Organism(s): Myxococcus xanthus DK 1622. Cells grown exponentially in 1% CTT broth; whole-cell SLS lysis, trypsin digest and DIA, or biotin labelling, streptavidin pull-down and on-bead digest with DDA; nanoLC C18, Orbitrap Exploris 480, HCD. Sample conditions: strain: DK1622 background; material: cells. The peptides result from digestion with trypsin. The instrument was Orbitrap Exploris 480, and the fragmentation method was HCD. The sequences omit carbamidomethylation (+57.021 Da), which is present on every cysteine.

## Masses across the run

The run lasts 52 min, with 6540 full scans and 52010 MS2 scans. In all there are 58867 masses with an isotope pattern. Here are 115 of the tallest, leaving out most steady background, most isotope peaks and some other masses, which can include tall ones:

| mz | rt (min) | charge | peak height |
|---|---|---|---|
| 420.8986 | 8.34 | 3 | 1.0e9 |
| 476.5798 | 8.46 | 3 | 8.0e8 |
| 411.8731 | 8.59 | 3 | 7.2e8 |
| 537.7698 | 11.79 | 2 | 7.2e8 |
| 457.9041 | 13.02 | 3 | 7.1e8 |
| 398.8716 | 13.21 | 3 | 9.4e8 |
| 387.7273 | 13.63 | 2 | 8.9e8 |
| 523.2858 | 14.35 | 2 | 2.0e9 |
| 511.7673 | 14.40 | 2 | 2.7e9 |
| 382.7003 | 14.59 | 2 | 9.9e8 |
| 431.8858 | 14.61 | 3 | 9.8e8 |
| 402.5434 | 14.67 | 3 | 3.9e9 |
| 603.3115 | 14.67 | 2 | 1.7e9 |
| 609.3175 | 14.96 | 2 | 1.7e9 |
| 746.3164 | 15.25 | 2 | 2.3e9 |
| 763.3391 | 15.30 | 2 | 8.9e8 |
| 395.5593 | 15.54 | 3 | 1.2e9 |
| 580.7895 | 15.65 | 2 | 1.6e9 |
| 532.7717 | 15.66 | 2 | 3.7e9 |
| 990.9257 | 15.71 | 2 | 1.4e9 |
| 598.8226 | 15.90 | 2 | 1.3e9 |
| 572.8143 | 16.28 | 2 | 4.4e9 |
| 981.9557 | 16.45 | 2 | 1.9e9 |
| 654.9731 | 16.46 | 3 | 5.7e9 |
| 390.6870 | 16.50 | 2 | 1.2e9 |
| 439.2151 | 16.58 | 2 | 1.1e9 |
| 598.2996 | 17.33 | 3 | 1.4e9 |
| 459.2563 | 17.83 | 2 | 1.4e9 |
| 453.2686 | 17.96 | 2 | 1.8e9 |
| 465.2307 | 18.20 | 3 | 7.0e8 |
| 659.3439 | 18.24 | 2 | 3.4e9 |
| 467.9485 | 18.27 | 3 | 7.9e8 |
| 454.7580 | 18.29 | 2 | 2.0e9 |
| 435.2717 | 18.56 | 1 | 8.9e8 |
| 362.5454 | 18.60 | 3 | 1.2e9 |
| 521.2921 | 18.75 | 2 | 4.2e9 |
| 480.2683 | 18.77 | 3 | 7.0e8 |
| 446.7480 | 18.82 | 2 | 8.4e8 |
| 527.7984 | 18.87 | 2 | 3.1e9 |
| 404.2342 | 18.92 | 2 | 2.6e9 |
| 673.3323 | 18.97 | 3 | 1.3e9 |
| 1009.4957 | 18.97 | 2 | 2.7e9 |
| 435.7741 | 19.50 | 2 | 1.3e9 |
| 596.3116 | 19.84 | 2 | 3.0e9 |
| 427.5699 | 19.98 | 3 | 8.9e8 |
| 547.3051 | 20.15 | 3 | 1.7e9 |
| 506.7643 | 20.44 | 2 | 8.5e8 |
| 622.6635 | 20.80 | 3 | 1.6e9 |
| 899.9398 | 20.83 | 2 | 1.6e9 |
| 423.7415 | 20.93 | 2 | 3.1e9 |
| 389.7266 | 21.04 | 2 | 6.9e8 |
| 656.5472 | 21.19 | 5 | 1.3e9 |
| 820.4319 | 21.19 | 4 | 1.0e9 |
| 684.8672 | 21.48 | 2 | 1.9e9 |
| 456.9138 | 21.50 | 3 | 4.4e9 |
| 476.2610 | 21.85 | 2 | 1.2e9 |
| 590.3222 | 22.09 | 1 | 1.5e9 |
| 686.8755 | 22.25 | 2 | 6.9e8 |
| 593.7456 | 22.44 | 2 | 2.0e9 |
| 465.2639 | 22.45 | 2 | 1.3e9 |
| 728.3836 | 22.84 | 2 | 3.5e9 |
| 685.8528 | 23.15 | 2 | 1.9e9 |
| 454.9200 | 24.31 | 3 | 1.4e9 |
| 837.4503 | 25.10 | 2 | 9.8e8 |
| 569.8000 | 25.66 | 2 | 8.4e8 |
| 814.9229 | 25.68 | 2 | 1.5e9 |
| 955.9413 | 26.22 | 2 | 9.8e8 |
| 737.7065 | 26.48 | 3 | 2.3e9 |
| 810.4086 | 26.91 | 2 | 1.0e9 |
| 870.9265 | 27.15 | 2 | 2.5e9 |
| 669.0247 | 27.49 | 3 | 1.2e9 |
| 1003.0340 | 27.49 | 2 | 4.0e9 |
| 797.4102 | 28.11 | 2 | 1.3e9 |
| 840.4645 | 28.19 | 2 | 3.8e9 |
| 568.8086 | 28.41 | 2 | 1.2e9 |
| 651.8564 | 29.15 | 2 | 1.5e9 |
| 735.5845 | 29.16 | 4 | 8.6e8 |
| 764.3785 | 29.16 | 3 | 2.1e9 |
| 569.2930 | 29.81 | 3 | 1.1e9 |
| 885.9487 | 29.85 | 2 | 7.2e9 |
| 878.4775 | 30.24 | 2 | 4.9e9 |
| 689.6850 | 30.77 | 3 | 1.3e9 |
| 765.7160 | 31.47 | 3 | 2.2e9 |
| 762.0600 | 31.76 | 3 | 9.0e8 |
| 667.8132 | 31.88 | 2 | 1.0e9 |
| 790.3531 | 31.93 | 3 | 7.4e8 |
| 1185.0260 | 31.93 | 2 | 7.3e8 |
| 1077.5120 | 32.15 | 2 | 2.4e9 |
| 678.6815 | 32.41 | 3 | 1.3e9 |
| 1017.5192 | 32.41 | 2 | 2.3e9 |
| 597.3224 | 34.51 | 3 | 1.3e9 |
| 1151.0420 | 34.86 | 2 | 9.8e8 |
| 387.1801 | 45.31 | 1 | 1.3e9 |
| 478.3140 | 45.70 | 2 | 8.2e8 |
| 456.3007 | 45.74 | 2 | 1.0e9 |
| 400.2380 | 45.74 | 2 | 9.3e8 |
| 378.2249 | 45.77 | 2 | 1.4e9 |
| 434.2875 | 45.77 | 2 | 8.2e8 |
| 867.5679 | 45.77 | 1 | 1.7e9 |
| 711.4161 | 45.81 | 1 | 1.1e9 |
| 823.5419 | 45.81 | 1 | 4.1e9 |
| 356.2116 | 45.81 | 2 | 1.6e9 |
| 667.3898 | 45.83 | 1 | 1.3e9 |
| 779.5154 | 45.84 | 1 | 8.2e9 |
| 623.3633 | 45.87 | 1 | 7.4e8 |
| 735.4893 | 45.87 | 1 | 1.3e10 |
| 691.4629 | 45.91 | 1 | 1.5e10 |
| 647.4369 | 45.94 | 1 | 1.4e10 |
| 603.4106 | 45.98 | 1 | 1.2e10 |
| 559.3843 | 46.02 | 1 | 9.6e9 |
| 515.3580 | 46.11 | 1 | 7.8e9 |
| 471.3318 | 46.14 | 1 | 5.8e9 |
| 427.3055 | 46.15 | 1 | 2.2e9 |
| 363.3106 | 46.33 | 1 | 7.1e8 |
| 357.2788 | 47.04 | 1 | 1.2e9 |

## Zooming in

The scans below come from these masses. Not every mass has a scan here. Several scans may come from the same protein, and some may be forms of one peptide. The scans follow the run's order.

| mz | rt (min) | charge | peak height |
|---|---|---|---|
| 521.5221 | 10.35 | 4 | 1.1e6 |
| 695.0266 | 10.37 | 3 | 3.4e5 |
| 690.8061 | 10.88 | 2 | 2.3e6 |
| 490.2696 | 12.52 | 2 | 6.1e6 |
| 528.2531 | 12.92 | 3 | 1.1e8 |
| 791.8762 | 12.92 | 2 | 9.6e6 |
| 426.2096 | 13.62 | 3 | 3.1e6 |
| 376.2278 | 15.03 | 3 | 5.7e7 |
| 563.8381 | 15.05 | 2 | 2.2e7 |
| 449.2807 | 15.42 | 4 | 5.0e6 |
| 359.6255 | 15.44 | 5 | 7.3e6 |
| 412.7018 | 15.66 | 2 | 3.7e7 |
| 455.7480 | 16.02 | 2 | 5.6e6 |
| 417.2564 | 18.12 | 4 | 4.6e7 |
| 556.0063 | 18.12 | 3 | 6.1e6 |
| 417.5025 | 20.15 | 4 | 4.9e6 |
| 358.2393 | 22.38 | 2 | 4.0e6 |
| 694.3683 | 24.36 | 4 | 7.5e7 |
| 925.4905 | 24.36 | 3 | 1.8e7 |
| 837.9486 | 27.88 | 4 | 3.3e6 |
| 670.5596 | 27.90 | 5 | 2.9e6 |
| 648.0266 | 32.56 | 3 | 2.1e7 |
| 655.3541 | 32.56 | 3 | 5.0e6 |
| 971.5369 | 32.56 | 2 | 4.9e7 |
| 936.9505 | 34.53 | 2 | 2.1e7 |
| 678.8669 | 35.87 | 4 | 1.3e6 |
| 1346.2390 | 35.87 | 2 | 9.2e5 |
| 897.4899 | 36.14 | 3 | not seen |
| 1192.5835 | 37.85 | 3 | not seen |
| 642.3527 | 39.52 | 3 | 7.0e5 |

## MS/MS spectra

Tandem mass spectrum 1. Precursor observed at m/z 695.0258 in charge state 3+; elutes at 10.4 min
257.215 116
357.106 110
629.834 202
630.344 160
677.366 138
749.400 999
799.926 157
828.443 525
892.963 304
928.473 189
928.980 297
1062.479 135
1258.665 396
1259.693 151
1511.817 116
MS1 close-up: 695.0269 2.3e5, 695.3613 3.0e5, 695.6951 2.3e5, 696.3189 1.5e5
Interpretation: GAVAEGTPAAPATAAGEKKEEK, probability 90%
Source protein: Sec translocon accessory complex subunit YajC (yajC, Q1D3B5)
Peaks accounted for: 749.400 [y15^2], 828.443 [y17^2], 1258.665 [y12], 892.963 [y18^2], 928.980 [y19^2+i], 629.834 [y12^2], 928.473 [y19^2], 799.926 [y16^2]

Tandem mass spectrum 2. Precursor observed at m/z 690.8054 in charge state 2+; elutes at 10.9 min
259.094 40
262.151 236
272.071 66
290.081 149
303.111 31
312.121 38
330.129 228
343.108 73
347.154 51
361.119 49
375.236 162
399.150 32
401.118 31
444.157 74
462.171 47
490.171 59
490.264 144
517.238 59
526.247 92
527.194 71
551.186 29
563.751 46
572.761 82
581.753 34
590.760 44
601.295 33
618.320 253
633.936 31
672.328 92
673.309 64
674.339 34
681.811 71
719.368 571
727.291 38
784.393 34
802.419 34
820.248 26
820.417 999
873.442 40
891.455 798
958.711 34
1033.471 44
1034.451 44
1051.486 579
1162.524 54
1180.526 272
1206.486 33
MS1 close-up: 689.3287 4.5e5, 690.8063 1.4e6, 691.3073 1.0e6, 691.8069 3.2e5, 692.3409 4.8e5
Interpretation: AEECATTQDISR, probability 99%
Source protein: acetyl-CoA C-acetyltransferase (MXAN_3791, Q1D5V0)
Peaks accounted for: 820.417 [y7], 891.455 [y8], 1051.486 [y9], 719.368 [y6], 1180.526 [y10], 618.320 [y5], 262.151 [y2], 330.129 [b3], 375.236 [y3], 290.081 [int(EC)], 490.264 [y4], 526.247 [y9^2], 343.108 [int(ECA-H2O)], 272.071 [int(EC-H2O)], 517.238 [y9-H2O^2], 1162.524 [y10-H2O], 361.119 [int(ECA)], 590.760 [y10^2], 1033.471 [y9-H2O], 1034.451 [y9-NH3], 259.094 [int(EE)], 873.442 [y8-H2O], 312.121 [b3-H2O], 601.295 [y5-NH3], 1206.486 [b11]

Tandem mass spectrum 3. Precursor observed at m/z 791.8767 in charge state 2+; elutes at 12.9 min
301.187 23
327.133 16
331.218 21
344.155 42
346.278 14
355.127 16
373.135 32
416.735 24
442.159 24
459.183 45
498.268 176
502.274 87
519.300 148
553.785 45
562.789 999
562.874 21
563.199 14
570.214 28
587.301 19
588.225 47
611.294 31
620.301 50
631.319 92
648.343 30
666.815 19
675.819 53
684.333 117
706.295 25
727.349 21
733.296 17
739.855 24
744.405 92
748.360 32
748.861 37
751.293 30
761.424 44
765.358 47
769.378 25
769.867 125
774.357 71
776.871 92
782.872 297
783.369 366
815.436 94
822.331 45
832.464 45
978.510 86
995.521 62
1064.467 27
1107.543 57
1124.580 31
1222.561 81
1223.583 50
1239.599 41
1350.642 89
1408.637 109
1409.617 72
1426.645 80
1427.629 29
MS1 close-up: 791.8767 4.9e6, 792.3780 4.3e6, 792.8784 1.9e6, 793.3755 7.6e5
Interpretation: SQQDEYALESTRR, probability 99%
Source protein: acetyl-CoA C-acetyltransferase (MXAN_3791, Q1D5V0)
Peaks accounted for: 562.789 [y9^2], 783.369 [precursor-NH3^2], 782.872 [precursor-H2O^2], 498.268 [y8^2], 519.300 [y4], 684.333 [y11^2], 1408.637 [b12], 815.436 [y7-NH3], 744.405 [y6-NH3], 631.319 [y5-NH3], 1350.642 [y11-NH3], 502.274 [y4-NH3], 978.510 [y8-NH3], 1222.561 [y10-NH3], 995.521 [y8], 1107.543 [y9-NH3], 675.819 [y11-NH3^2], 620.301 [y10^2], 588.225 [b5], 553.785 [y9-H2O^2], 459.183 [b4], 822.331 [b7], 832.464 [y7], 761.424 [y6], 344.155 [b3], 1239.599 [y10], 748.861 [y12^2+i], 748.360 [y12^2], 373.135 [int(QDE)], 611.294 [y10-H2O^2], 1124.580 [y9], 648.343 [y5], 751.293 [b6], 570.214 [b5-H2O], 442.159 [b4-NH3], 416.735 [y7^2], 739.855 [y12-NH3^2], 331.218 [y2], 327.133 [b3-NH3], 355.127 [int(QDE-H2O)]

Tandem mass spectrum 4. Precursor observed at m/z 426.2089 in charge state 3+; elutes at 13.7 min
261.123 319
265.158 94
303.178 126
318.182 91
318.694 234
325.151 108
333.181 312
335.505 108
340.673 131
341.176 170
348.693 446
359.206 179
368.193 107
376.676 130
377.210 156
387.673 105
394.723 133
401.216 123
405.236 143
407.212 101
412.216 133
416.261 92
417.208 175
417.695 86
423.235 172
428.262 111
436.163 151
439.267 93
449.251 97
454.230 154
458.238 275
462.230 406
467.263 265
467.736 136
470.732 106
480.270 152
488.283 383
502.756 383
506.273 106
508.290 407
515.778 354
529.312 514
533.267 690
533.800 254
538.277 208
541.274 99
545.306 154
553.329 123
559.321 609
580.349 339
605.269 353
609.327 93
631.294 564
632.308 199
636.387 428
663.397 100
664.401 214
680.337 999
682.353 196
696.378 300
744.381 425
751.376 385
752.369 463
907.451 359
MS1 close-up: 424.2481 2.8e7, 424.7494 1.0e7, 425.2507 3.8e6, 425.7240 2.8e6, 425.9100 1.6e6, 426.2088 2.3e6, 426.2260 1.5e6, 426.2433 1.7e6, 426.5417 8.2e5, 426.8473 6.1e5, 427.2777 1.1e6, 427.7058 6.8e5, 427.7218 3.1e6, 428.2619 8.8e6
Interpretation: SNAPYISHTMR, probability 90%
Source protein: acetyl-CoA C-acetyltransferase (MXAN_3791, Q1D5V0)
Peaks accounted for: 631.294 [y5], 744.381 [y6], 502.756 [y8^2], 907.451 [y7], 538.277 [y9^2], 454.230 [y7^2], 335.505 [y8^3], 407.212 [y3]

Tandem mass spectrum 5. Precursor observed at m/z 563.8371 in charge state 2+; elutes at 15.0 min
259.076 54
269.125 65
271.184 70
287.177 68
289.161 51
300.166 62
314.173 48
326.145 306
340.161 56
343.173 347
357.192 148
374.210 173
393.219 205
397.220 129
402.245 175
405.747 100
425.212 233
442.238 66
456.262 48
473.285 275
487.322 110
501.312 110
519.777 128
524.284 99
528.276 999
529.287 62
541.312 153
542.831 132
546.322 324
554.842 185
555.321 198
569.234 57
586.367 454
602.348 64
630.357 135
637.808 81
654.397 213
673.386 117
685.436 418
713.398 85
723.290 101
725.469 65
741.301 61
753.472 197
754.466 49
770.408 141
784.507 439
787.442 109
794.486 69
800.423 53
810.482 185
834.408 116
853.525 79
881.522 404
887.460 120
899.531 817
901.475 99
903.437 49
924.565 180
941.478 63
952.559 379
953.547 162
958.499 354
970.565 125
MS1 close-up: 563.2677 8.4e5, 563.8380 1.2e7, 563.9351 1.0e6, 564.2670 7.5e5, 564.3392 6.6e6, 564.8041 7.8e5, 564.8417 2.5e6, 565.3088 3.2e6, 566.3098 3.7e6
Interpretation: ARDVVIVGAAR, probability 99%
Source protein: acetyl-CoA C-acetyltransferase (MXAN_3791, Q1D5V0)
Peaks accounted for: 899.531 [y9], 586.367 [y6], 784.507 [y8], 685.436 [y7], 881.522 [b9], 952.559 [b10], 343.173 [b3], 326.145 [b3-NH3], 473.285 [y5], 425.212 [b4-NH3], 654.397 [b6], 555.321 [precursor-NH3^2], 753.472 [b7], 810.482 [b8], 554.842 [precursor-H2O^2], 924.565 [a10], 374.210 [y4], 541.312 [b5], 357.192 [y4-NH3], 405.747 [b8^2], 524.284 [b5-NH3], 853.525 [a9], 442.238 [b4], 725.469 [a7], 300.166 [y3-NH3], 314.173 [int(DVV)], 456.262 [y5-NH3]
Further peaks fit a co-eluting peptide: APGNNADIGGLK/2 at m/z 563.80, with 340.161 [b4], 487.322 [y5], 602.348 [y6], 673.386 [y7], 901.475 [y9], 958.499 [y10]

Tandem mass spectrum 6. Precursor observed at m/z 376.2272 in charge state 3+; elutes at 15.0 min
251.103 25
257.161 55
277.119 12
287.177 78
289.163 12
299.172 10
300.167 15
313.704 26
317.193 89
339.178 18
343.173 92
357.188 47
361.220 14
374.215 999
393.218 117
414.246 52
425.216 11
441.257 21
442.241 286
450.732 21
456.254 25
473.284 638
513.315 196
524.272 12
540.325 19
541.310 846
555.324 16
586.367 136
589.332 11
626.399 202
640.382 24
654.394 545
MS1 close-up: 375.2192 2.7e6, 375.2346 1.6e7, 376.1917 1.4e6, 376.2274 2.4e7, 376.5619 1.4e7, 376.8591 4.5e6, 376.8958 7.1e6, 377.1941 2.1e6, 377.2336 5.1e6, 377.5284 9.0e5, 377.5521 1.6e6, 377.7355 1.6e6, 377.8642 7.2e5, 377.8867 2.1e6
The same neutral mass as scan 5, in a different charge state and at about the same time. The peaks in common include scan 5's b3, b4, b5, b6, y4, y5 and y6.
Interpretation: ARDVVIVGAAR, probability 99%
Source protein: acetyl-CoA C-acetyltransferase (MXAN_3791, Q1D5V0)
Peaks accounted for: 374.215 [y4], 541.310 [b5], 473.284 [y5], 654.394 [b6], 442.241 [b4], 626.399 [a6], 513.315 [a5], 586.367 [y6], 343.173 [b3], 317.193 [y3], 414.246 [a4], 357.188 [y4-NH3], 456.254 [y5-NH3], 300.167 [y3-NH3], 425.216 [b4-NH3], 299.172 [int(VGAA)]

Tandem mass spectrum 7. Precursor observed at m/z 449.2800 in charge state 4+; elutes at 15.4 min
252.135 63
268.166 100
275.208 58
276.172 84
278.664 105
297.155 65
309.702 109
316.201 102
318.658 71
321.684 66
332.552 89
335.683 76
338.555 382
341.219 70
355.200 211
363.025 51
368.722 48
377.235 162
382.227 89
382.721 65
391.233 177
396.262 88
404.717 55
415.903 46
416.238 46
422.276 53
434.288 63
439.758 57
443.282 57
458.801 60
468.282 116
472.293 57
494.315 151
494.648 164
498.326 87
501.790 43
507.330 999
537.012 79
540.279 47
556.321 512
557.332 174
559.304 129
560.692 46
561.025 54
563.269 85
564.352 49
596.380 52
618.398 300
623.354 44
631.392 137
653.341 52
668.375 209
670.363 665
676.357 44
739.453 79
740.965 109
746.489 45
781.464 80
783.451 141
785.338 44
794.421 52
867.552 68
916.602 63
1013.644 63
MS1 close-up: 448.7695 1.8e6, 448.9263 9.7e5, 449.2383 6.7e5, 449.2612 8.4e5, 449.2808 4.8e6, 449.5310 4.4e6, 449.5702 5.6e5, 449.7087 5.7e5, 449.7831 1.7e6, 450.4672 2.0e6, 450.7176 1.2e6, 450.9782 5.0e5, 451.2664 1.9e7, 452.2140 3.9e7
Interpretation: NAKPEKIPGLKPVFKK, probability 99%
Source protein: acetyl-CoA C-acetyltransferase (MXAN_3791, Q1D5V0)
Peaks accounted for: 507.330 [y9^2], 338.555 [y9^3], 618.398 [y5], 355.200 [int(KPE)], 668.375 [b6], 391.233 [b7^2], 494.648 [y13^3+i], 494.315 [y13^3], 468.282 [int(PEKI)], 740.965 [y13^2], 309.702 [y5^2], 268.166 [int(IPG)], 382.227 [b7-H2O^2], 396.262 [int(KIPG)], 276.172 [int(FK)], 781.464 [b7], 537.012 [y14^3], 297.155 [b3-NH3], 382.721 [b7-NH3^2], 916.602 [y8], 1013.644 [y9], 458.801 [y8^2], 275.208 [y2], 472.293 [int(KPVF)], 439.758 [b8^2], 561.025 [y15^3+i], 422.276 [y3], 540.279 [b5], 560.692 [y15^3], 746.489 [y6]

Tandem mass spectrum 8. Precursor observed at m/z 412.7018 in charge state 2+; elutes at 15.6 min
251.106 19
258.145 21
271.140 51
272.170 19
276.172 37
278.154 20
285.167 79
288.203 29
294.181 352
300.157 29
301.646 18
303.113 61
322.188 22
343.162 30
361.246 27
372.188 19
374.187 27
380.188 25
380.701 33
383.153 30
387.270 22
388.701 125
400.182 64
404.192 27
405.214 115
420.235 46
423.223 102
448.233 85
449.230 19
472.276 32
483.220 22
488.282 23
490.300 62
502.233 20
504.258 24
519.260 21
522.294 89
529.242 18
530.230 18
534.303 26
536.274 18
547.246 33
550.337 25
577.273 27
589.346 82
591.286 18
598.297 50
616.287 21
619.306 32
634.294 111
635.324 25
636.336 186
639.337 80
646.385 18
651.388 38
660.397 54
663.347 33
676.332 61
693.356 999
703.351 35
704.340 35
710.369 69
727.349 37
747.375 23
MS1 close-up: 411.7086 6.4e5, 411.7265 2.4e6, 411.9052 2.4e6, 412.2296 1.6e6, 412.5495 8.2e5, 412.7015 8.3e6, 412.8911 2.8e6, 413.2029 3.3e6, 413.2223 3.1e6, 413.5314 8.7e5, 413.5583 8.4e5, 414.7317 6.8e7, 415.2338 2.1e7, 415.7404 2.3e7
Interpretation: MGNVEFK, probability 99%
Source protein: acetyl-CoA C-acetyltransferase (MXAN_3791, Q1D5V0)
Peaks accounted for: 693.356 [y6], 294.181 [y2], 636.336 [y5], 405.214 [y3-H2O], 423.223 [y3], 522.294 [y4], 400.182 [int(GNVE)], 303.113 [b3], 676.332 [y6-NH3], 271.140 [int(GNV)], 276.172 [y2-H2O], 619.306 [y5-NH3], 343.162 [int(NVE)], 404.192 [precursor-NH3^2]

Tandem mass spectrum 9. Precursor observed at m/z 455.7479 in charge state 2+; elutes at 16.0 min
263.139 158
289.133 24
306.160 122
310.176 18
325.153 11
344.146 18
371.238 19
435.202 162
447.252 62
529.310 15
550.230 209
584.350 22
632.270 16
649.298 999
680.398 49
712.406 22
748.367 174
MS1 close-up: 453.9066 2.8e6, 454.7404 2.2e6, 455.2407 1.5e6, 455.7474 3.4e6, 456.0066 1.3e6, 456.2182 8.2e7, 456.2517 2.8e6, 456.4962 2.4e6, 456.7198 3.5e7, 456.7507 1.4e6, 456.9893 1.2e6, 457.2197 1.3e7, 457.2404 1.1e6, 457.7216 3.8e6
Interpretation: TESGLIYK, probability 90%
Source protein: Peptidyl-prolyl cis-trans isomerase (MXAN_7110, Q1CWK0)
Peaks accounted for: 680.398 [y6], 310.176 [y2]
Further peaks fit a co-eluting peptide: YVVDEMR/2 at m/z 456.22, with 263.139 [b2], 306.160 [y2], 435.202 [y3], 550.230 [y4], 649.298 [y5], 748.367 [y6]

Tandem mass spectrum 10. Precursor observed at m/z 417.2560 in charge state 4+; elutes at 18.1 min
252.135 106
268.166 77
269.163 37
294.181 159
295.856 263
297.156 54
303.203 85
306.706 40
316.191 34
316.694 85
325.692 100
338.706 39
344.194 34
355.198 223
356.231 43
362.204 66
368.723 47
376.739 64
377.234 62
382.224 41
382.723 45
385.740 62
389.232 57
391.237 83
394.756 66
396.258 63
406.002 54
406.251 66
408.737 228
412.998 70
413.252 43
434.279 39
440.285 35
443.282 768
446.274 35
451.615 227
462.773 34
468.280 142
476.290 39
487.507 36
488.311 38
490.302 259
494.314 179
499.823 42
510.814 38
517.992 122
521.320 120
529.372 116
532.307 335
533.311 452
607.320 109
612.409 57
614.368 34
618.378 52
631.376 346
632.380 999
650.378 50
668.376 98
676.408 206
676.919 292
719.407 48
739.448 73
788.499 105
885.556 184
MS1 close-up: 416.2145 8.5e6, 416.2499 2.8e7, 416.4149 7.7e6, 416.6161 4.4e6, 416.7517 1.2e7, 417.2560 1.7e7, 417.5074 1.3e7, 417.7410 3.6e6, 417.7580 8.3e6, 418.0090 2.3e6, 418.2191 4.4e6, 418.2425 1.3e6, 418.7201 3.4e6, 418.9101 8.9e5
Compared with scan 7, this peptide measures about 128.10 Da lighter. The peaks in common include scan 7's b6. Moved by the same mass, divided by the ion's charge: that scan's y3 to 294.181 (y2 here), y5 to 490.302 (y4 here), y8 to 788.499 (y7 here), y8^2 to 394.756 (y7^2 here), y9 to 885.556 (y8 here).
Interpretation: NAKPEKIPGLKPVFK, probability 99%
Source protein: acetyl-CoA C-acetyltransferase (MXAN_3791, Q1D5V0)
Peaks accounted for: 443.282 [y8^2], 676.919 [y12^2], 295.856 [y8^3], 490.302 [y4], 451.615 [y12^3], 355.198 [int(KPE)], 885.556 [y8], 494.314 [y13^3], 294.181 [y2], 468.280 [int(PEKI)], 517.992 [y14^3], 788.499 [y7], 668.376 [b6], 268.166 [int(IPG)], 412.998 [precursor-NH3^4], 394.756 [y7^2], 396.258 [int(KIPG)], 297.156 [b3-NH3], 382.723 [b7-NH3^2], 413.252 [precursor-NH3^4+i], 499.823 [y9^2], 382.224 [b7-H2O^2], 344.194 [int(PVF)]

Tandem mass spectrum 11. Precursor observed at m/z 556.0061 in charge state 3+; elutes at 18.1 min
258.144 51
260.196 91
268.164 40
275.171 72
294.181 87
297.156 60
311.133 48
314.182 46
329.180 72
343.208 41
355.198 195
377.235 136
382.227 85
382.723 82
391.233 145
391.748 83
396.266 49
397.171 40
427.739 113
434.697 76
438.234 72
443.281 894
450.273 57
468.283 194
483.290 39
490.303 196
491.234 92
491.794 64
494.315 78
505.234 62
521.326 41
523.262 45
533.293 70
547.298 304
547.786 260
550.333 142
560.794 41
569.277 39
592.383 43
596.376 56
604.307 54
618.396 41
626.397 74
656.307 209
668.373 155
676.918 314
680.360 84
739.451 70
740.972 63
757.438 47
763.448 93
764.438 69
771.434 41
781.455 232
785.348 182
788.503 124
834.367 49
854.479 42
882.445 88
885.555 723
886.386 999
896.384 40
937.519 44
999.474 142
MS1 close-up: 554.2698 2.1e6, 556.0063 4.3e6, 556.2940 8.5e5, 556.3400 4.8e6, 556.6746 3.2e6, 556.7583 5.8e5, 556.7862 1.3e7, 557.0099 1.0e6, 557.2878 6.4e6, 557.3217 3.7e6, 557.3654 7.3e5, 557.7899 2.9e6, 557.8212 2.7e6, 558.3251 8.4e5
The same neutral mass as scan 10, at another charge and at about the same time. Shared peaks include scan 10's b6, y2, y4, y7, y8, y8^2, y12^2 and y13^3.
Interpretation: NAKPEKIPGLKPVFK, probability 99%
Source protein: acetyl-CoA C-acetyltransferase (MXAN_3791, Q1D5V0)
Peaks accounted for: 443.281 [y8^2], 885.555 [y8], 676.918 [y12^2], 781.455 [b7], 490.303 [y4], 355.198 [int(KPE)], 468.283 [int(PEKI)], 668.373 [b6], 391.233 [b7^2], 550.333 [precursor-NH3^3], 788.503 [y7], 763.448 [b7-H2O], 294.181 [y2], 382.227 [b7-H2O^2], 382.723 [b7-NH3^2], 494.315 [y13^3], 764.438 [b7-NH3], 740.972 [y13^2], 297.156 [b3-NH3], 258.144 [int(EK)], 314.182 [b3], 592.383 [int(PGLKPV)], 618.396 [y5], 268.164 [int(IPG)], 483.290 [int(KPEK)]
Further peaks fit a co-eluting peptide: LLTESMYQK/2 at m/z 556.79, with 275.171 [y2], 438.234 [y3], 569.277 [y4], 656.307 [y5], 785.348 [y6]

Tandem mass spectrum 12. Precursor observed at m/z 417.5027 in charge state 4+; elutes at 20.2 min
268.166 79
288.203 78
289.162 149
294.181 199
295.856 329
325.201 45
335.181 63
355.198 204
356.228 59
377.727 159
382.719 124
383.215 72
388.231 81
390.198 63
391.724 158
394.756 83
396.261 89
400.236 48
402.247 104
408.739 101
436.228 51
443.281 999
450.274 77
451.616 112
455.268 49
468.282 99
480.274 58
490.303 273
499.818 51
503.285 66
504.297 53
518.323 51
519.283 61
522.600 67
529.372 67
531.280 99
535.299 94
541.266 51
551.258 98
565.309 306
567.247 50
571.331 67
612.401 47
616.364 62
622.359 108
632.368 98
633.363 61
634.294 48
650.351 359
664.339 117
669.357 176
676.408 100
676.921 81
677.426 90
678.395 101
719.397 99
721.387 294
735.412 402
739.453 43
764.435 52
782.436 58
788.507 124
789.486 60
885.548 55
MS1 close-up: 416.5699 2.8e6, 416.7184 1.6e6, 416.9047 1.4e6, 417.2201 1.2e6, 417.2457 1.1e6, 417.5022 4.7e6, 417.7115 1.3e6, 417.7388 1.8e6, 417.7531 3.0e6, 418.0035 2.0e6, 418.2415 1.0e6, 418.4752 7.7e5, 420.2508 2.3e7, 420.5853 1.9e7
Against scan 11, the neutral mass is about 0.99 Da heavier. Shared peaks include that scan's y2, y4, y7, y8, y8^2 and y12^2. Moved by the same mass, divided by the ion's charge: scan 11's b6 to 669.357, b7 to 782.436, b7^2 to 391.724.
Interpretation: N(deam)AKPEKIPGLKPVFK, probability 98%
Source protein: acetyl-CoA C-acetyltransferase (MXAN_3791, Q1D5V0)
Peaks accounted for: 443.281 [y8^2], 295.856 [y8^3], 490.303 [y4], 355.198 [int(KPE)], 294.181 [y2], 669.357 [b6], 391.724 [b7^2], 382.719 [b7-H2O^2], 788.507 [y7], 451.616 [y12^3], 622.359 [int(PEKIPG)], 678.395 [b13-H2O^2], 468.282 [int(PEKI)], 677.426 [y12^2+i], 396.261 [int(KIPG)], 394.756 [y7^2], 676.921 [y12^2], 268.166 [int(IPG)], 383.215 [b7-NH3^2], 335.181 [b6^2], 782.436 [b7], 885.548 [y8], 764.435 [b7-H2O], 541.266 [b5], 499.818 [y9^2]

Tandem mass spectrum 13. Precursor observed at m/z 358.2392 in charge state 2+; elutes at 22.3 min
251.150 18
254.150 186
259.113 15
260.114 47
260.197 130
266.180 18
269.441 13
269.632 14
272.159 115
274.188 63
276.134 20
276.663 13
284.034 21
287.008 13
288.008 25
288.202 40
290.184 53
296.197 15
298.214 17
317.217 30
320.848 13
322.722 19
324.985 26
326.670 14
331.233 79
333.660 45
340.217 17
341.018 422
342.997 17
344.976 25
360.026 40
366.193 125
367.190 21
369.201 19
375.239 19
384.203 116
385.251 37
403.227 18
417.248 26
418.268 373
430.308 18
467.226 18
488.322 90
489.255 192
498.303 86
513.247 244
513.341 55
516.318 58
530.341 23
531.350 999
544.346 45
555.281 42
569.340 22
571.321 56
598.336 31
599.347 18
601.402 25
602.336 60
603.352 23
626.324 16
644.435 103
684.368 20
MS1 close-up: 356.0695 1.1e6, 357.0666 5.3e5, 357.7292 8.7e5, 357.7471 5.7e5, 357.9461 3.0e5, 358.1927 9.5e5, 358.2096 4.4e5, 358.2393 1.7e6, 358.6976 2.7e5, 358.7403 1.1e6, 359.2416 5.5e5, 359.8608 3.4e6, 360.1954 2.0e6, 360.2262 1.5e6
Interpretation: ALLSALK, probability 60% / other, probability 40%
Source protein: Sec translocon accessory complex subunit YajC (yajC, Q1D3B5), if the peptide is right
Peaks accounted for: 531.350 [y5], 418.268 [y4], 254.150 [int(LSA-H2O)], 260.197 [y2], 272.159 [int(LSA)], 644.435 [y6], 331.233 [y3], 513.341 [y5-H2O], 385.251 [b4], 322.722 [y6^2], 266.180 [y5^2], 298.214 [b3]

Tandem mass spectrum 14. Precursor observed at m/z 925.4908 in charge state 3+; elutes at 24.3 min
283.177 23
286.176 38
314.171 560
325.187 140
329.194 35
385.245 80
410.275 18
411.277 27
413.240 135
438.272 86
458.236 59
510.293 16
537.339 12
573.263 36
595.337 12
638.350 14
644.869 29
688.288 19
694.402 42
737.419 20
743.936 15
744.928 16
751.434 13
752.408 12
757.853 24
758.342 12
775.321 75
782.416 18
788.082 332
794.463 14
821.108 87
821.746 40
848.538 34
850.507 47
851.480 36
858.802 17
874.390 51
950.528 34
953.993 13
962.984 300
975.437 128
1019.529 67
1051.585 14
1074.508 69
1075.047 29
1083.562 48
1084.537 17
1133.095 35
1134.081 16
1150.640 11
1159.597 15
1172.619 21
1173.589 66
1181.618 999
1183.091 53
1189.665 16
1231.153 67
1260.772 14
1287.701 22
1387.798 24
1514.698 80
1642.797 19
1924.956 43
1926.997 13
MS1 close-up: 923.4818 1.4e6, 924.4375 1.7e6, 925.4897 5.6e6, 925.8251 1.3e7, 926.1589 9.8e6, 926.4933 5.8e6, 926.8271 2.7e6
Interpretation: AEIVPVQIPGKKPEDVVTVSDDEGPR, probability 99%
Source protein: acetyl-CoA C-acetyltransferase (MXAN_3791, Q1D5V0)
Peaks accounted for: 1181.618 [y22^2], 314.171 [b3], 962.984 [y18^2], 325.187 [int(PVQ)], 413.240 [b4], 975.437 [y9], 821.108 [y23^3], 438.272 [int(PVQI)], 385.245 [a4], 1514.698 [y14], 775.321 [y7], 1074.508 [y10], 1019.529 [y19^2], 1231.153 [y23^2], 458.236 [y4], 874.390 [y8], 1083.562 [y20^2], 850.507 [b8], 1924.956 [y18], 286.176 [a3], 573.263 [y5], 329.194 [y3], 1133.095 [y21^2], 1075.047 [y20-NH3^2], 757.853 [y14^2], 283.177 [int(PGK)], 1287.701 [y24^2], 1172.619 [y22-H2O^2], 737.419 [b7], 688.288 [y6], 1642.797 [y15], 858.802 [y24^3], 510.293 [b5], 743.936 [b14^2], 1260.772 [b12]

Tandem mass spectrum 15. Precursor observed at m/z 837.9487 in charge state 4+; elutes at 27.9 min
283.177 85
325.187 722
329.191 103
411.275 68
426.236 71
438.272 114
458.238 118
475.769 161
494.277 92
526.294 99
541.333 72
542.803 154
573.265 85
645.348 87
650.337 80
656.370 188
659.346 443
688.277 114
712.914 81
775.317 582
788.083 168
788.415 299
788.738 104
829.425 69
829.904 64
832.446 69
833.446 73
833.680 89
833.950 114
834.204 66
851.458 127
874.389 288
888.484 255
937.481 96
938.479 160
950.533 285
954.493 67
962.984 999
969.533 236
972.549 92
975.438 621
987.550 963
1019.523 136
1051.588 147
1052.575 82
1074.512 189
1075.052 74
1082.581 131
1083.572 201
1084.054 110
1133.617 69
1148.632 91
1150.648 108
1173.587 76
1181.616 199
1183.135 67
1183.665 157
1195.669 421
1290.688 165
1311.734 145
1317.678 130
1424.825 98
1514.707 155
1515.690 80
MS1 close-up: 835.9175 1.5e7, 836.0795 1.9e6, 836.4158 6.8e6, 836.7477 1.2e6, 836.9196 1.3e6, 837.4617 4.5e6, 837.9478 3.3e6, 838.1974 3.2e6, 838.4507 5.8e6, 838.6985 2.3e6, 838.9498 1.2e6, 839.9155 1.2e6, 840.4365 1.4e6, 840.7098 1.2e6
Relative to scan 14, this peptide measures about 574.32 Da heavier. Shared peaks include scan 14's y8, y9, y10, y14, y18^2, y19^2, y20^2 and y22^2. Moved by the same mass: that scan's b3 to 888.484 (b8 here), b4 to 987.550 (b9 here), b7 to 1311.734 (b12 here), b8 to 1424.825 (b13 here).
Interpretation: EGLFKAEIVPVQIPGKKPEDVVTVSDDEGPR, probability 99%
Source protein: acetyl-CoA C-acetyltransferase (MXAN_3791, Q1D5V0)
Peaks accounted for: 962.984 [y18^2], 987.550 [b9], 325.187 [int(PVQ)], 975.438 [y9], 775.317 [y7], 788.415 [y22^3+i], 874.389 [y8], 888.484 [b8], 969.533 [b9-H2O], 1083.572 [y20^2], 1181.616 [y22^2], 1074.512 [y10], 656.370 [b12^2], 788.083 [y22^3], 1183.665 [b11], 1514.707 [y14], 542.803 [b10^2], 1311.734 [b12], 1019.523 [y19^2], 458.238 [y4], 688.277 [y6], 438.272 [int(PVQI)], 329.191 [y3], 1424.825 [b13], 494.277 [b9^2], 833.680 [precursor-NH3^4], 573.265 [y5], 283.177 [int(PGK)], 712.914 [b13^2], 1173.587 [y11], 1075.052 [y20-NH3^2], 833.446 [precursor-H2O^4], 411.275 [int(PGKK)]

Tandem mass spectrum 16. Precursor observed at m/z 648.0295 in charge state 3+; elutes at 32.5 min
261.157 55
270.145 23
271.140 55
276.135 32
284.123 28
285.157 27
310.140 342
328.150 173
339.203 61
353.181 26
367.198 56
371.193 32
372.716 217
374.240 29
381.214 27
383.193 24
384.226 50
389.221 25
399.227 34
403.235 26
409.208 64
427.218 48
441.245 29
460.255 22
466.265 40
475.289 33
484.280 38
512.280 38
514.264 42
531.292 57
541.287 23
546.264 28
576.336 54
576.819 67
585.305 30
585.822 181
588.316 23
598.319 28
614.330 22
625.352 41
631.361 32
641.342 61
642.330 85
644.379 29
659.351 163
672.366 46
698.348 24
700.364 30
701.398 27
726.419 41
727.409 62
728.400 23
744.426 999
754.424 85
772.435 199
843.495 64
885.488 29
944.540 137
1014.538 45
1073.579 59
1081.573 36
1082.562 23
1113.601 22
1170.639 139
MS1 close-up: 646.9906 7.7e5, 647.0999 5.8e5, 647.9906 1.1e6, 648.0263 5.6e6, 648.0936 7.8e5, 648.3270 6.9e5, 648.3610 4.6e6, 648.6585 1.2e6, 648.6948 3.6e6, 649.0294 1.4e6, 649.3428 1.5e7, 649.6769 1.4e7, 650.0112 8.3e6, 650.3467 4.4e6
Interpretation: QAAIFAGLPETVPATTLNK, probability 90%
Source protein: acetyl-CoA C-acetyltransferase (MXAN_3791, Q1D5V0)
Peaks accounted for: 744.426 [y7], 310.140 [int(PET-H2O)], 372.716 [y7^2], 772.435 [b8], 585.822 [y11^2], 328.150 [int(PET)], 659.351 [b7], 1170.639 [y11], 944.540 [y9], 754.424 [b8-H2O], 642.330 [b7-NH3], 576.819 [y11-H2O^2], 843.495 [y8], 339.203 [int(AGLP)], 641.342 [b7-H2O], 1073.579 [y10], 531.292 [b5], 367.198 [b4-NH3], 261.157 [y2], 271.140 [b3], 576.336 [y5], 384.226 [b4], 427.218 [int(PETV)], 514.264 [b5-NH3], 726.419 [y7-H2O], 484.280 [int(PATTL)], 1081.573 [b11-H2O], 475.289 [y4], 631.361 [a7], 371.193 [int(PATT)], 276.135 [int(FAG)], 585.305 [b6-NH3], 374.240 [y3], 598.319 [int(PATTLN)], 403.235 [int(AAIF)], 389.221 [int(IFAG)], 1082.562 [b11-NH3], 270.145 [int(PAT)]

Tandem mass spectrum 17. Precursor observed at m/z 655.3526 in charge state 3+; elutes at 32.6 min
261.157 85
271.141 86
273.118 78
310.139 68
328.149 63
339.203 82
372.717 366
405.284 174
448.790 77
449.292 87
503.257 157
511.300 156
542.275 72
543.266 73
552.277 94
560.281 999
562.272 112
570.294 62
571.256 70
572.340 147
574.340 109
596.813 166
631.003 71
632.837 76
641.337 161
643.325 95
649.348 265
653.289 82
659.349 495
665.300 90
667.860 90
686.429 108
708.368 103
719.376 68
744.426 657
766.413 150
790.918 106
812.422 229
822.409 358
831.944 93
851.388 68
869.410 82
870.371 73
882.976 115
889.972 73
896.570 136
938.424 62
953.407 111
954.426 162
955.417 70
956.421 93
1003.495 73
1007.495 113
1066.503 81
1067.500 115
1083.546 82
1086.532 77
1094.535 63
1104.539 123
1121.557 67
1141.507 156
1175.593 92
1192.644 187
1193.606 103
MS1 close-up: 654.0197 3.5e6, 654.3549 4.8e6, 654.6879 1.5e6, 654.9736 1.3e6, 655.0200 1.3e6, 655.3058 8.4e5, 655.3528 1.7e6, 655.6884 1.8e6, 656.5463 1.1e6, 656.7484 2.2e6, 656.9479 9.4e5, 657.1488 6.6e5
Interpretation: QAAIFAGLPETVPATTLNK and a sodium ion in place of a proton (+21.982 Da), position not fixed by the fragments, probability 40% / other, probability 60%
Source protein: acetyl-CoA C-acetyltransferase (MXAN_3791, Q1D5V0), if the peptide is right
Peaks accounted for: 744.426 [y7], 659.349 [b7], 372.717 [y7^2], 649.348 [precursor-H2O^3], 596.813 [y11^2], 641.337 [b7-H2O], 1104.539 [b11-NH3], 882.976 [y17^2], 790.918 [y15^2], 1175.593 [y11-NH3], 271.141 [b3], 261.157 [y2], 339.203 [int(AGLP)], 1003.495 [b10-NH3], 1121.557 [b11]

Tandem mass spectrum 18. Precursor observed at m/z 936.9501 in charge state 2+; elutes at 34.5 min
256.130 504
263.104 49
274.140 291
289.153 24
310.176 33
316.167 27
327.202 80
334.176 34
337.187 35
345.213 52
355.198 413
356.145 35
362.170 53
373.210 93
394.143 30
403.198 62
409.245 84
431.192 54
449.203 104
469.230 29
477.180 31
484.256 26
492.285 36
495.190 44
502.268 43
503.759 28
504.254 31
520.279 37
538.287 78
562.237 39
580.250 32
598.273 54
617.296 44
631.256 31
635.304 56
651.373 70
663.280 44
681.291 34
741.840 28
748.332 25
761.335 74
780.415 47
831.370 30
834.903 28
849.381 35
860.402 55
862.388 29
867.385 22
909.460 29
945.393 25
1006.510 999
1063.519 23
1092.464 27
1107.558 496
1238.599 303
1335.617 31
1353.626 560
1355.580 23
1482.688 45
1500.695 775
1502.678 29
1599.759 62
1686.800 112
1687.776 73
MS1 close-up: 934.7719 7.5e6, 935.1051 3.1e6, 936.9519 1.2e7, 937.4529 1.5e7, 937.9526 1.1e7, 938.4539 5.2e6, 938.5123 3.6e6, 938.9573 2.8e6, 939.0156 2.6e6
Interpretation: SVSVFDMTPEELEYVK, probability 99%
Source protein: Peptidyl-prolyl cis-trans isomerase (MXAN_7110, Q1CWK0)
Peaks accounted for: 1006.510 [y8], 1500.695 [y12], 1353.626 [y11], 256.130 [b3-H2O], 1107.558 [y9], 355.198 [b4-H2O], 1238.599 [y10], 274.140 [b3], 1686.800 [y14], 449.203 [int(SVFD)], 373.210 [b4], 409.245 [y3], 538.287 [y4], 761.335 [int(PEELEY)], 651.373 [y5], 1599.759 [y13], 635.304 [b6], 598.273 [int(PEELE)], 362.170 [int(VFD)], 345.213 [a4], 263.104 [int(FD)], 780.415 [y6], 1482.688 [y12-H2O], 495.190 [int(FDMT)], 617.296 [b6-H2O], 502.268 [b5-H2O], 520.279 [b5], 492.285 [a5], 849.381 [b8-H2O], 356.145 [int(PEE)], 334.176 [int(SVF)], 1335.617 [b12], 394.143 [int(FDM)], 909.460 [y7], 469.230 [int(PEEL)], 834.903 [y14-H2O^2], 503.759 [y8^2], 741.840 [y12-H2O^2], 316.167 [int(SVF-H2O)], 748.332 [b7-H2O], 867.385 [b8]

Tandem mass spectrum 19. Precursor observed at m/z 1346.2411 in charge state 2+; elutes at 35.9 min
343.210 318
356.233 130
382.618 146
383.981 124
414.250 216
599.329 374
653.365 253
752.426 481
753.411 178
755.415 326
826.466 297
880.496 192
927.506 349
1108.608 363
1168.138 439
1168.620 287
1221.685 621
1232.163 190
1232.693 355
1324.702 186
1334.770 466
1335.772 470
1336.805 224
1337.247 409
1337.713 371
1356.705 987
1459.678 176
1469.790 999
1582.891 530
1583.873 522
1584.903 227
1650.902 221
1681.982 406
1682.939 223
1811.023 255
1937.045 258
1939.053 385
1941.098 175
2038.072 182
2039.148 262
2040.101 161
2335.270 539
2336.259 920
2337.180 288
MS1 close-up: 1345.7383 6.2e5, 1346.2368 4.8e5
Interpretation: AGVKPEAVQEVILGCVLTAGVGQAPAR isolated at M+1, probability 99%
Source protein: acetyl-CoA C-acetyltransferase (MXAN_3791, Q1D5V0)
Peaks accounted for: 1469.790 [y15], 1356.705 [y14], 2336.259 [y23+i], 1221.685 [b12], 2335.270 [y23], 1582.891 [y16], 752.426 [b8], 1335.772 [b13+i], 1334.770 [b13], 1168.138 [y23^2], 1337.247 [precursor-NH3^2], 1681.982 [y17], 1939.053 [y19], 599.329 [y6], 1108.608 [b11], 927.506 [y10], 755.415 [y8], 343.210 [y3], 826.466 [y9], 1811.023 [y18], 653.365 [b7], 1650.902 [b16], 414.250 [y4], 880.496 [b9], 1232.163 [y24^2], 2038.072 [y20], 356.233 [b4]

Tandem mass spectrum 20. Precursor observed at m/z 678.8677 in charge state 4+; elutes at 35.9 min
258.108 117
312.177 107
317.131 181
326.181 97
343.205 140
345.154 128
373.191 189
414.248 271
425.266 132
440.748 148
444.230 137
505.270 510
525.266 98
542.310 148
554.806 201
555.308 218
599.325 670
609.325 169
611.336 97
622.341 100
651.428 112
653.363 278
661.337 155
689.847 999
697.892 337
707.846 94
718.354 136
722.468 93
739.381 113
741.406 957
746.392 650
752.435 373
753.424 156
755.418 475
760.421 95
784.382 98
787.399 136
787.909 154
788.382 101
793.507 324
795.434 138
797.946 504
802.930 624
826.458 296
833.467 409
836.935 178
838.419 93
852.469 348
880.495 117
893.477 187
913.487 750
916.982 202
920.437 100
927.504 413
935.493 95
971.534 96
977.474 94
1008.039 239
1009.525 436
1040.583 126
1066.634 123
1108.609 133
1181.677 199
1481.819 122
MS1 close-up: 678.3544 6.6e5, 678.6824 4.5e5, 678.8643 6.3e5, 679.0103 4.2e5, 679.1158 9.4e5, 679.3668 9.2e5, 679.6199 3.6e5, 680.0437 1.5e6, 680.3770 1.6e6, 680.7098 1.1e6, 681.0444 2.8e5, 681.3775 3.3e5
Interpretation: no confident match

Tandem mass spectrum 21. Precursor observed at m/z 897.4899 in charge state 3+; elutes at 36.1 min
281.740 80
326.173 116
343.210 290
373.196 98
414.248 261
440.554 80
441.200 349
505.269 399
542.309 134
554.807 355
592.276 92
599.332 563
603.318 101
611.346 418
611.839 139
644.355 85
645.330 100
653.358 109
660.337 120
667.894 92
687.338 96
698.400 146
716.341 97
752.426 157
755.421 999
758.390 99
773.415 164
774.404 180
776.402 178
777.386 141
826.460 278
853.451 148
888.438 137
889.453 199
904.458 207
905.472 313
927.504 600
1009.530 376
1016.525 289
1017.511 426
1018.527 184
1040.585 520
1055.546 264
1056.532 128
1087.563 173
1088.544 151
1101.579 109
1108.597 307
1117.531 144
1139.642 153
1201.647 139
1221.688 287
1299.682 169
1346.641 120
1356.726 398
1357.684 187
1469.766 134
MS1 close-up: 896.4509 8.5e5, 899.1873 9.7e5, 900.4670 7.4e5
Interpretation: AGVKPEAVQEVILGCVLTAGVGQAPAR, probability 99%
Source protein: acetyl-CoA C-acetyltransferase (MXAN_3791, Q1D5V0)
Peaks accounted for: 755.421 [y8], 927.504 [y10], 599.332 [y6], 1040.585 [y11], 611.346 [b12^2], 505.269 [b10^2], 1356.726 [y14], 1009.530 [b10], 554.807 [b11^2], 1108.597 [b11], 343.210 [y3], 1221.688 [b12], 826.460 [y9], 414.248 [y4], 776.402 [b15^2], 1299.682 [y13], 752.426 [b8], 1139.642 [y12], 698.400 [y7], 542.309 [y5], 1469.766 [y15], 653.358 [b7], 667.894 [b13^2]

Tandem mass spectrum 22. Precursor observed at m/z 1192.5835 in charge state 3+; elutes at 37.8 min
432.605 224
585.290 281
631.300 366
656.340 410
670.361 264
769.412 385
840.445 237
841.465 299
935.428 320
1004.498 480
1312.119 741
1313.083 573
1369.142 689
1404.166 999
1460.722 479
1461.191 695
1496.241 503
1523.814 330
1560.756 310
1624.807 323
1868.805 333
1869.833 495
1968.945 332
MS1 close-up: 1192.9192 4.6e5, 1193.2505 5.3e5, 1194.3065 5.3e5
Interpretation: AVSAGAQAIALGDADVVVVGGMESMSNAPYISHTMR, probability 60% / other, probability 40%
Source protein: acetyl-CoA C-acetyltransferase (MXAN_3791, Q1D5V0), if the peptide is right
Peaks accounted for: 1404.166 [y27^2], 1312.119 [y25^2], 1496.241 [y29^2], 1004.498 [y8], 1460.722 [y28^2], 656.340 [b8], 769.412 [b9], 631.300 [y5], 1868.805 [y17], 585.290 [b7], 840.445 [b10]

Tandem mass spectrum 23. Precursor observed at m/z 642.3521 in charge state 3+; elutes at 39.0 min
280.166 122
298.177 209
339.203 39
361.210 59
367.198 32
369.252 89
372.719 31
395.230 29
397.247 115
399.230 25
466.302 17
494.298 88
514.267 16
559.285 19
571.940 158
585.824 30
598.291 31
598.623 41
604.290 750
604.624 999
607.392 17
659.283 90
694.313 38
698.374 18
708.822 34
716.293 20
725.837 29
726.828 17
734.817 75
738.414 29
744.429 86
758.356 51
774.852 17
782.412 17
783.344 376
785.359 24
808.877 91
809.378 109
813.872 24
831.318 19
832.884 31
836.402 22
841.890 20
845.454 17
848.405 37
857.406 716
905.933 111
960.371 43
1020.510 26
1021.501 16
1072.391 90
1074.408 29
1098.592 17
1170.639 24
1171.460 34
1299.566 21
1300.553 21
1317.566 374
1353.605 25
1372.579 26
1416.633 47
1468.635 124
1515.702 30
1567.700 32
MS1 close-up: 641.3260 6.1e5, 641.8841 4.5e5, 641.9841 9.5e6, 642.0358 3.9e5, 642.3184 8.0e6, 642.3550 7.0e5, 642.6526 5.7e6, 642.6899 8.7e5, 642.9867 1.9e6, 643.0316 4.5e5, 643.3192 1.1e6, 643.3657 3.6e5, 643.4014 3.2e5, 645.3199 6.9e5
Relative to scan 16, this peptide measures about 17.03 Da lighter. Shared peaks include scan 16's y7, y7^2, y11 and y11^2. Moved by the same mass: that scan's b4 to 367.198, b5 to 514.267.
Interpretation: (pyro)-QAAIFAGLPETVPATTLNK, probability 60% / other, probability 40%
Source protein: acetyl-CoA C-acetyltransferase (MXAN_3791, Q1D5V0), if the peptide is right
Peaks accounted for: 744.429 [y7], 339.203 [a4], 367.198 [b4], 372.719 [y7^2], 585.824 [y11^2], 1170.639 [y11], 514.267 [b5]

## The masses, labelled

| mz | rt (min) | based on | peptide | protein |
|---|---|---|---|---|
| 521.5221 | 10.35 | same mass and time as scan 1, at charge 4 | GAVAEGTPAAPATAAGEKKEEK | yajC |
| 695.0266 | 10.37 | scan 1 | GAVAEGTPAAPATAAGEKKEEK | yajC |
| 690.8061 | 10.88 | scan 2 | AEECATTQDISR | acetyl-CoA C-acetyltransferase (Q1D5V0) |
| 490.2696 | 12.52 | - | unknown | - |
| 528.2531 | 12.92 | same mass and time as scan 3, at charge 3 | SQQDEYALESTRR | acetyl-CoA C-acetyltransferase (Q1D5V0) |
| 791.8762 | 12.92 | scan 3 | SQQDEYALESTRR | acetyl-CoA C-acetyltransferase (Q1D5V0) |
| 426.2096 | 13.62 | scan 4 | SNAPYISHTMR | acetyl-CoA C-acetyltransferase (Q1D5V0) |
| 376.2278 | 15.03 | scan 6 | ARDVVIVGAAR | acetyl-CoA C-acetyltransferase (Q1D5V0) |
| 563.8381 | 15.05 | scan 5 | ARDVVIVGAAR | acetyl-CoA C-acetyltransferase (Q1D5V0) |
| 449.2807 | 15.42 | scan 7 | NAKPEKIPGLKPVFKK | acetyl-CoA C-acetyltransferase (Q1D5V0) |
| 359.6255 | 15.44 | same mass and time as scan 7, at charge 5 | NAKPEKIPGLKPVFKK | acetyl-CoA C-acetyltransferase (Q1D5V0) |
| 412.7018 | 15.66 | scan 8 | MGNVEFK | acetyl-CoA C-acetyltransferase (Q1D5V0) |
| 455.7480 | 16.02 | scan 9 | TESGLIYK | Peptidyl-prolyl cis-trans isomerase (Q1CWK0) |
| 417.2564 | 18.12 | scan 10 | NAKPEKIPGLKPVFK | acetyl-CoA C-acetyltransferase (Q1D5V0) |
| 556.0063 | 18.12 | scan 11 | NAKPEKIPGLKPVFK | acetyl-CoA C-acetyltransferase (Q1D5V0) |
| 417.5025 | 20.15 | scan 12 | N(deam)AKPEKIPGLKPVFK | acetyl-CoA C-acetyltransferase (Q1D5V0) |
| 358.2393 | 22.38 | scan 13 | ALLSALK (uncertain) | yajC, if the peptide is right |
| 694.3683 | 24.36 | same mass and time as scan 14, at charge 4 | AEIVPVQIPGKKPEDVVTVSDDEGPR | acetyl-CoA C-acetyltransferase (Q1D5V0) |
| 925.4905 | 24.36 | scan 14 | AEIVPVQIPGKKPEDVVTVSDDEGPR | acetyl-CoA C-acetyltransferase (Q1D5V0) |
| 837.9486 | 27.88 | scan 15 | EGLFKAEIVPVQIPGKKPEDVVTVSDDEGPR | acetyl-CoA C-acetyltransferase (Q1D5V0) |
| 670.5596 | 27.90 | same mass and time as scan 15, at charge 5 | EGLFKAEIVPVQIPGKKPEDVVTVSDDEGPR | acetyl-CoA C-acetyltransferase (Q1D5V0) |
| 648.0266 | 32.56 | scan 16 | QAAIFAGLPETVPATTLNK | acetyl-CoA C-acetyltransferase (Q1D5V0) |
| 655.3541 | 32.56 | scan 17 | QAAIFAGLPETVPATTLNK and a sodium ion in place of a proton (+21.982 Da), position not fixed by the fragments (only a guess) | acetyl-CoA C-acetyltransferase (Q1D5V0), if the peptide is right |
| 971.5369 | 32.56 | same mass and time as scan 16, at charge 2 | QAAIFAGLPETVPATTLNK | acetyl-CoA C-acetyltransferase (Q1D5V0) |
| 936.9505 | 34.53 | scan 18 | SVSVFDMTPEELEYVK | Peptidyl-prolyl cis-trans isomerase (Q1CWK0) |
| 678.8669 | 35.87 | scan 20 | unknown | - |
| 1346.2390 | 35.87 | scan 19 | AGVKPEAVQEVILGCVLTAGVGQAPAR isolated at M+1 | acetyl-CoA C-acetyltransferase (Q1D5V0) |
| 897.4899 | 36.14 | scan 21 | AGVKPEAVQEVILGCVLTAGVGQAPAR | acetyl-CoA C-acetyltransferase (Q1D5V0) |
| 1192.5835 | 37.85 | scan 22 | AVSAGAQAIALGDADVVVVGGMESMSNAPYISHTMR (uncertain) | acetyl-CoA C-acetyltransferase (Q1D5V0), if the peptide is right |
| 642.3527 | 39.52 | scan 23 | (pyro)-QAAIFAGLPETVPATTLNK (uncertain) | acetyl-CoA C-acetyltransferase (Q1D5V0), if the peptide is right |

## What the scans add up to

- Scans 2, 3, 4, 5, 6, 7, 8, 10, 11, 12, 14, 15, 16, 19 and 21: 11 peptides of acetyl-CoA C-acetyltransferase (MXAN_3791, Q1D5V0). These scans cover residues 2-12, 42-87, 120-130, 135-141, 162-186 and 193-239 of its 393 residues. Scans 17, 22 and 23 may belong here too.
- Scans 9 and 18: 2 peptides of Peptidyl-prolyl cis-trans isomerase (MXAN_7110, Q1CWK0). These scans cover residues 57-72 and 130-137 of its 259 residues.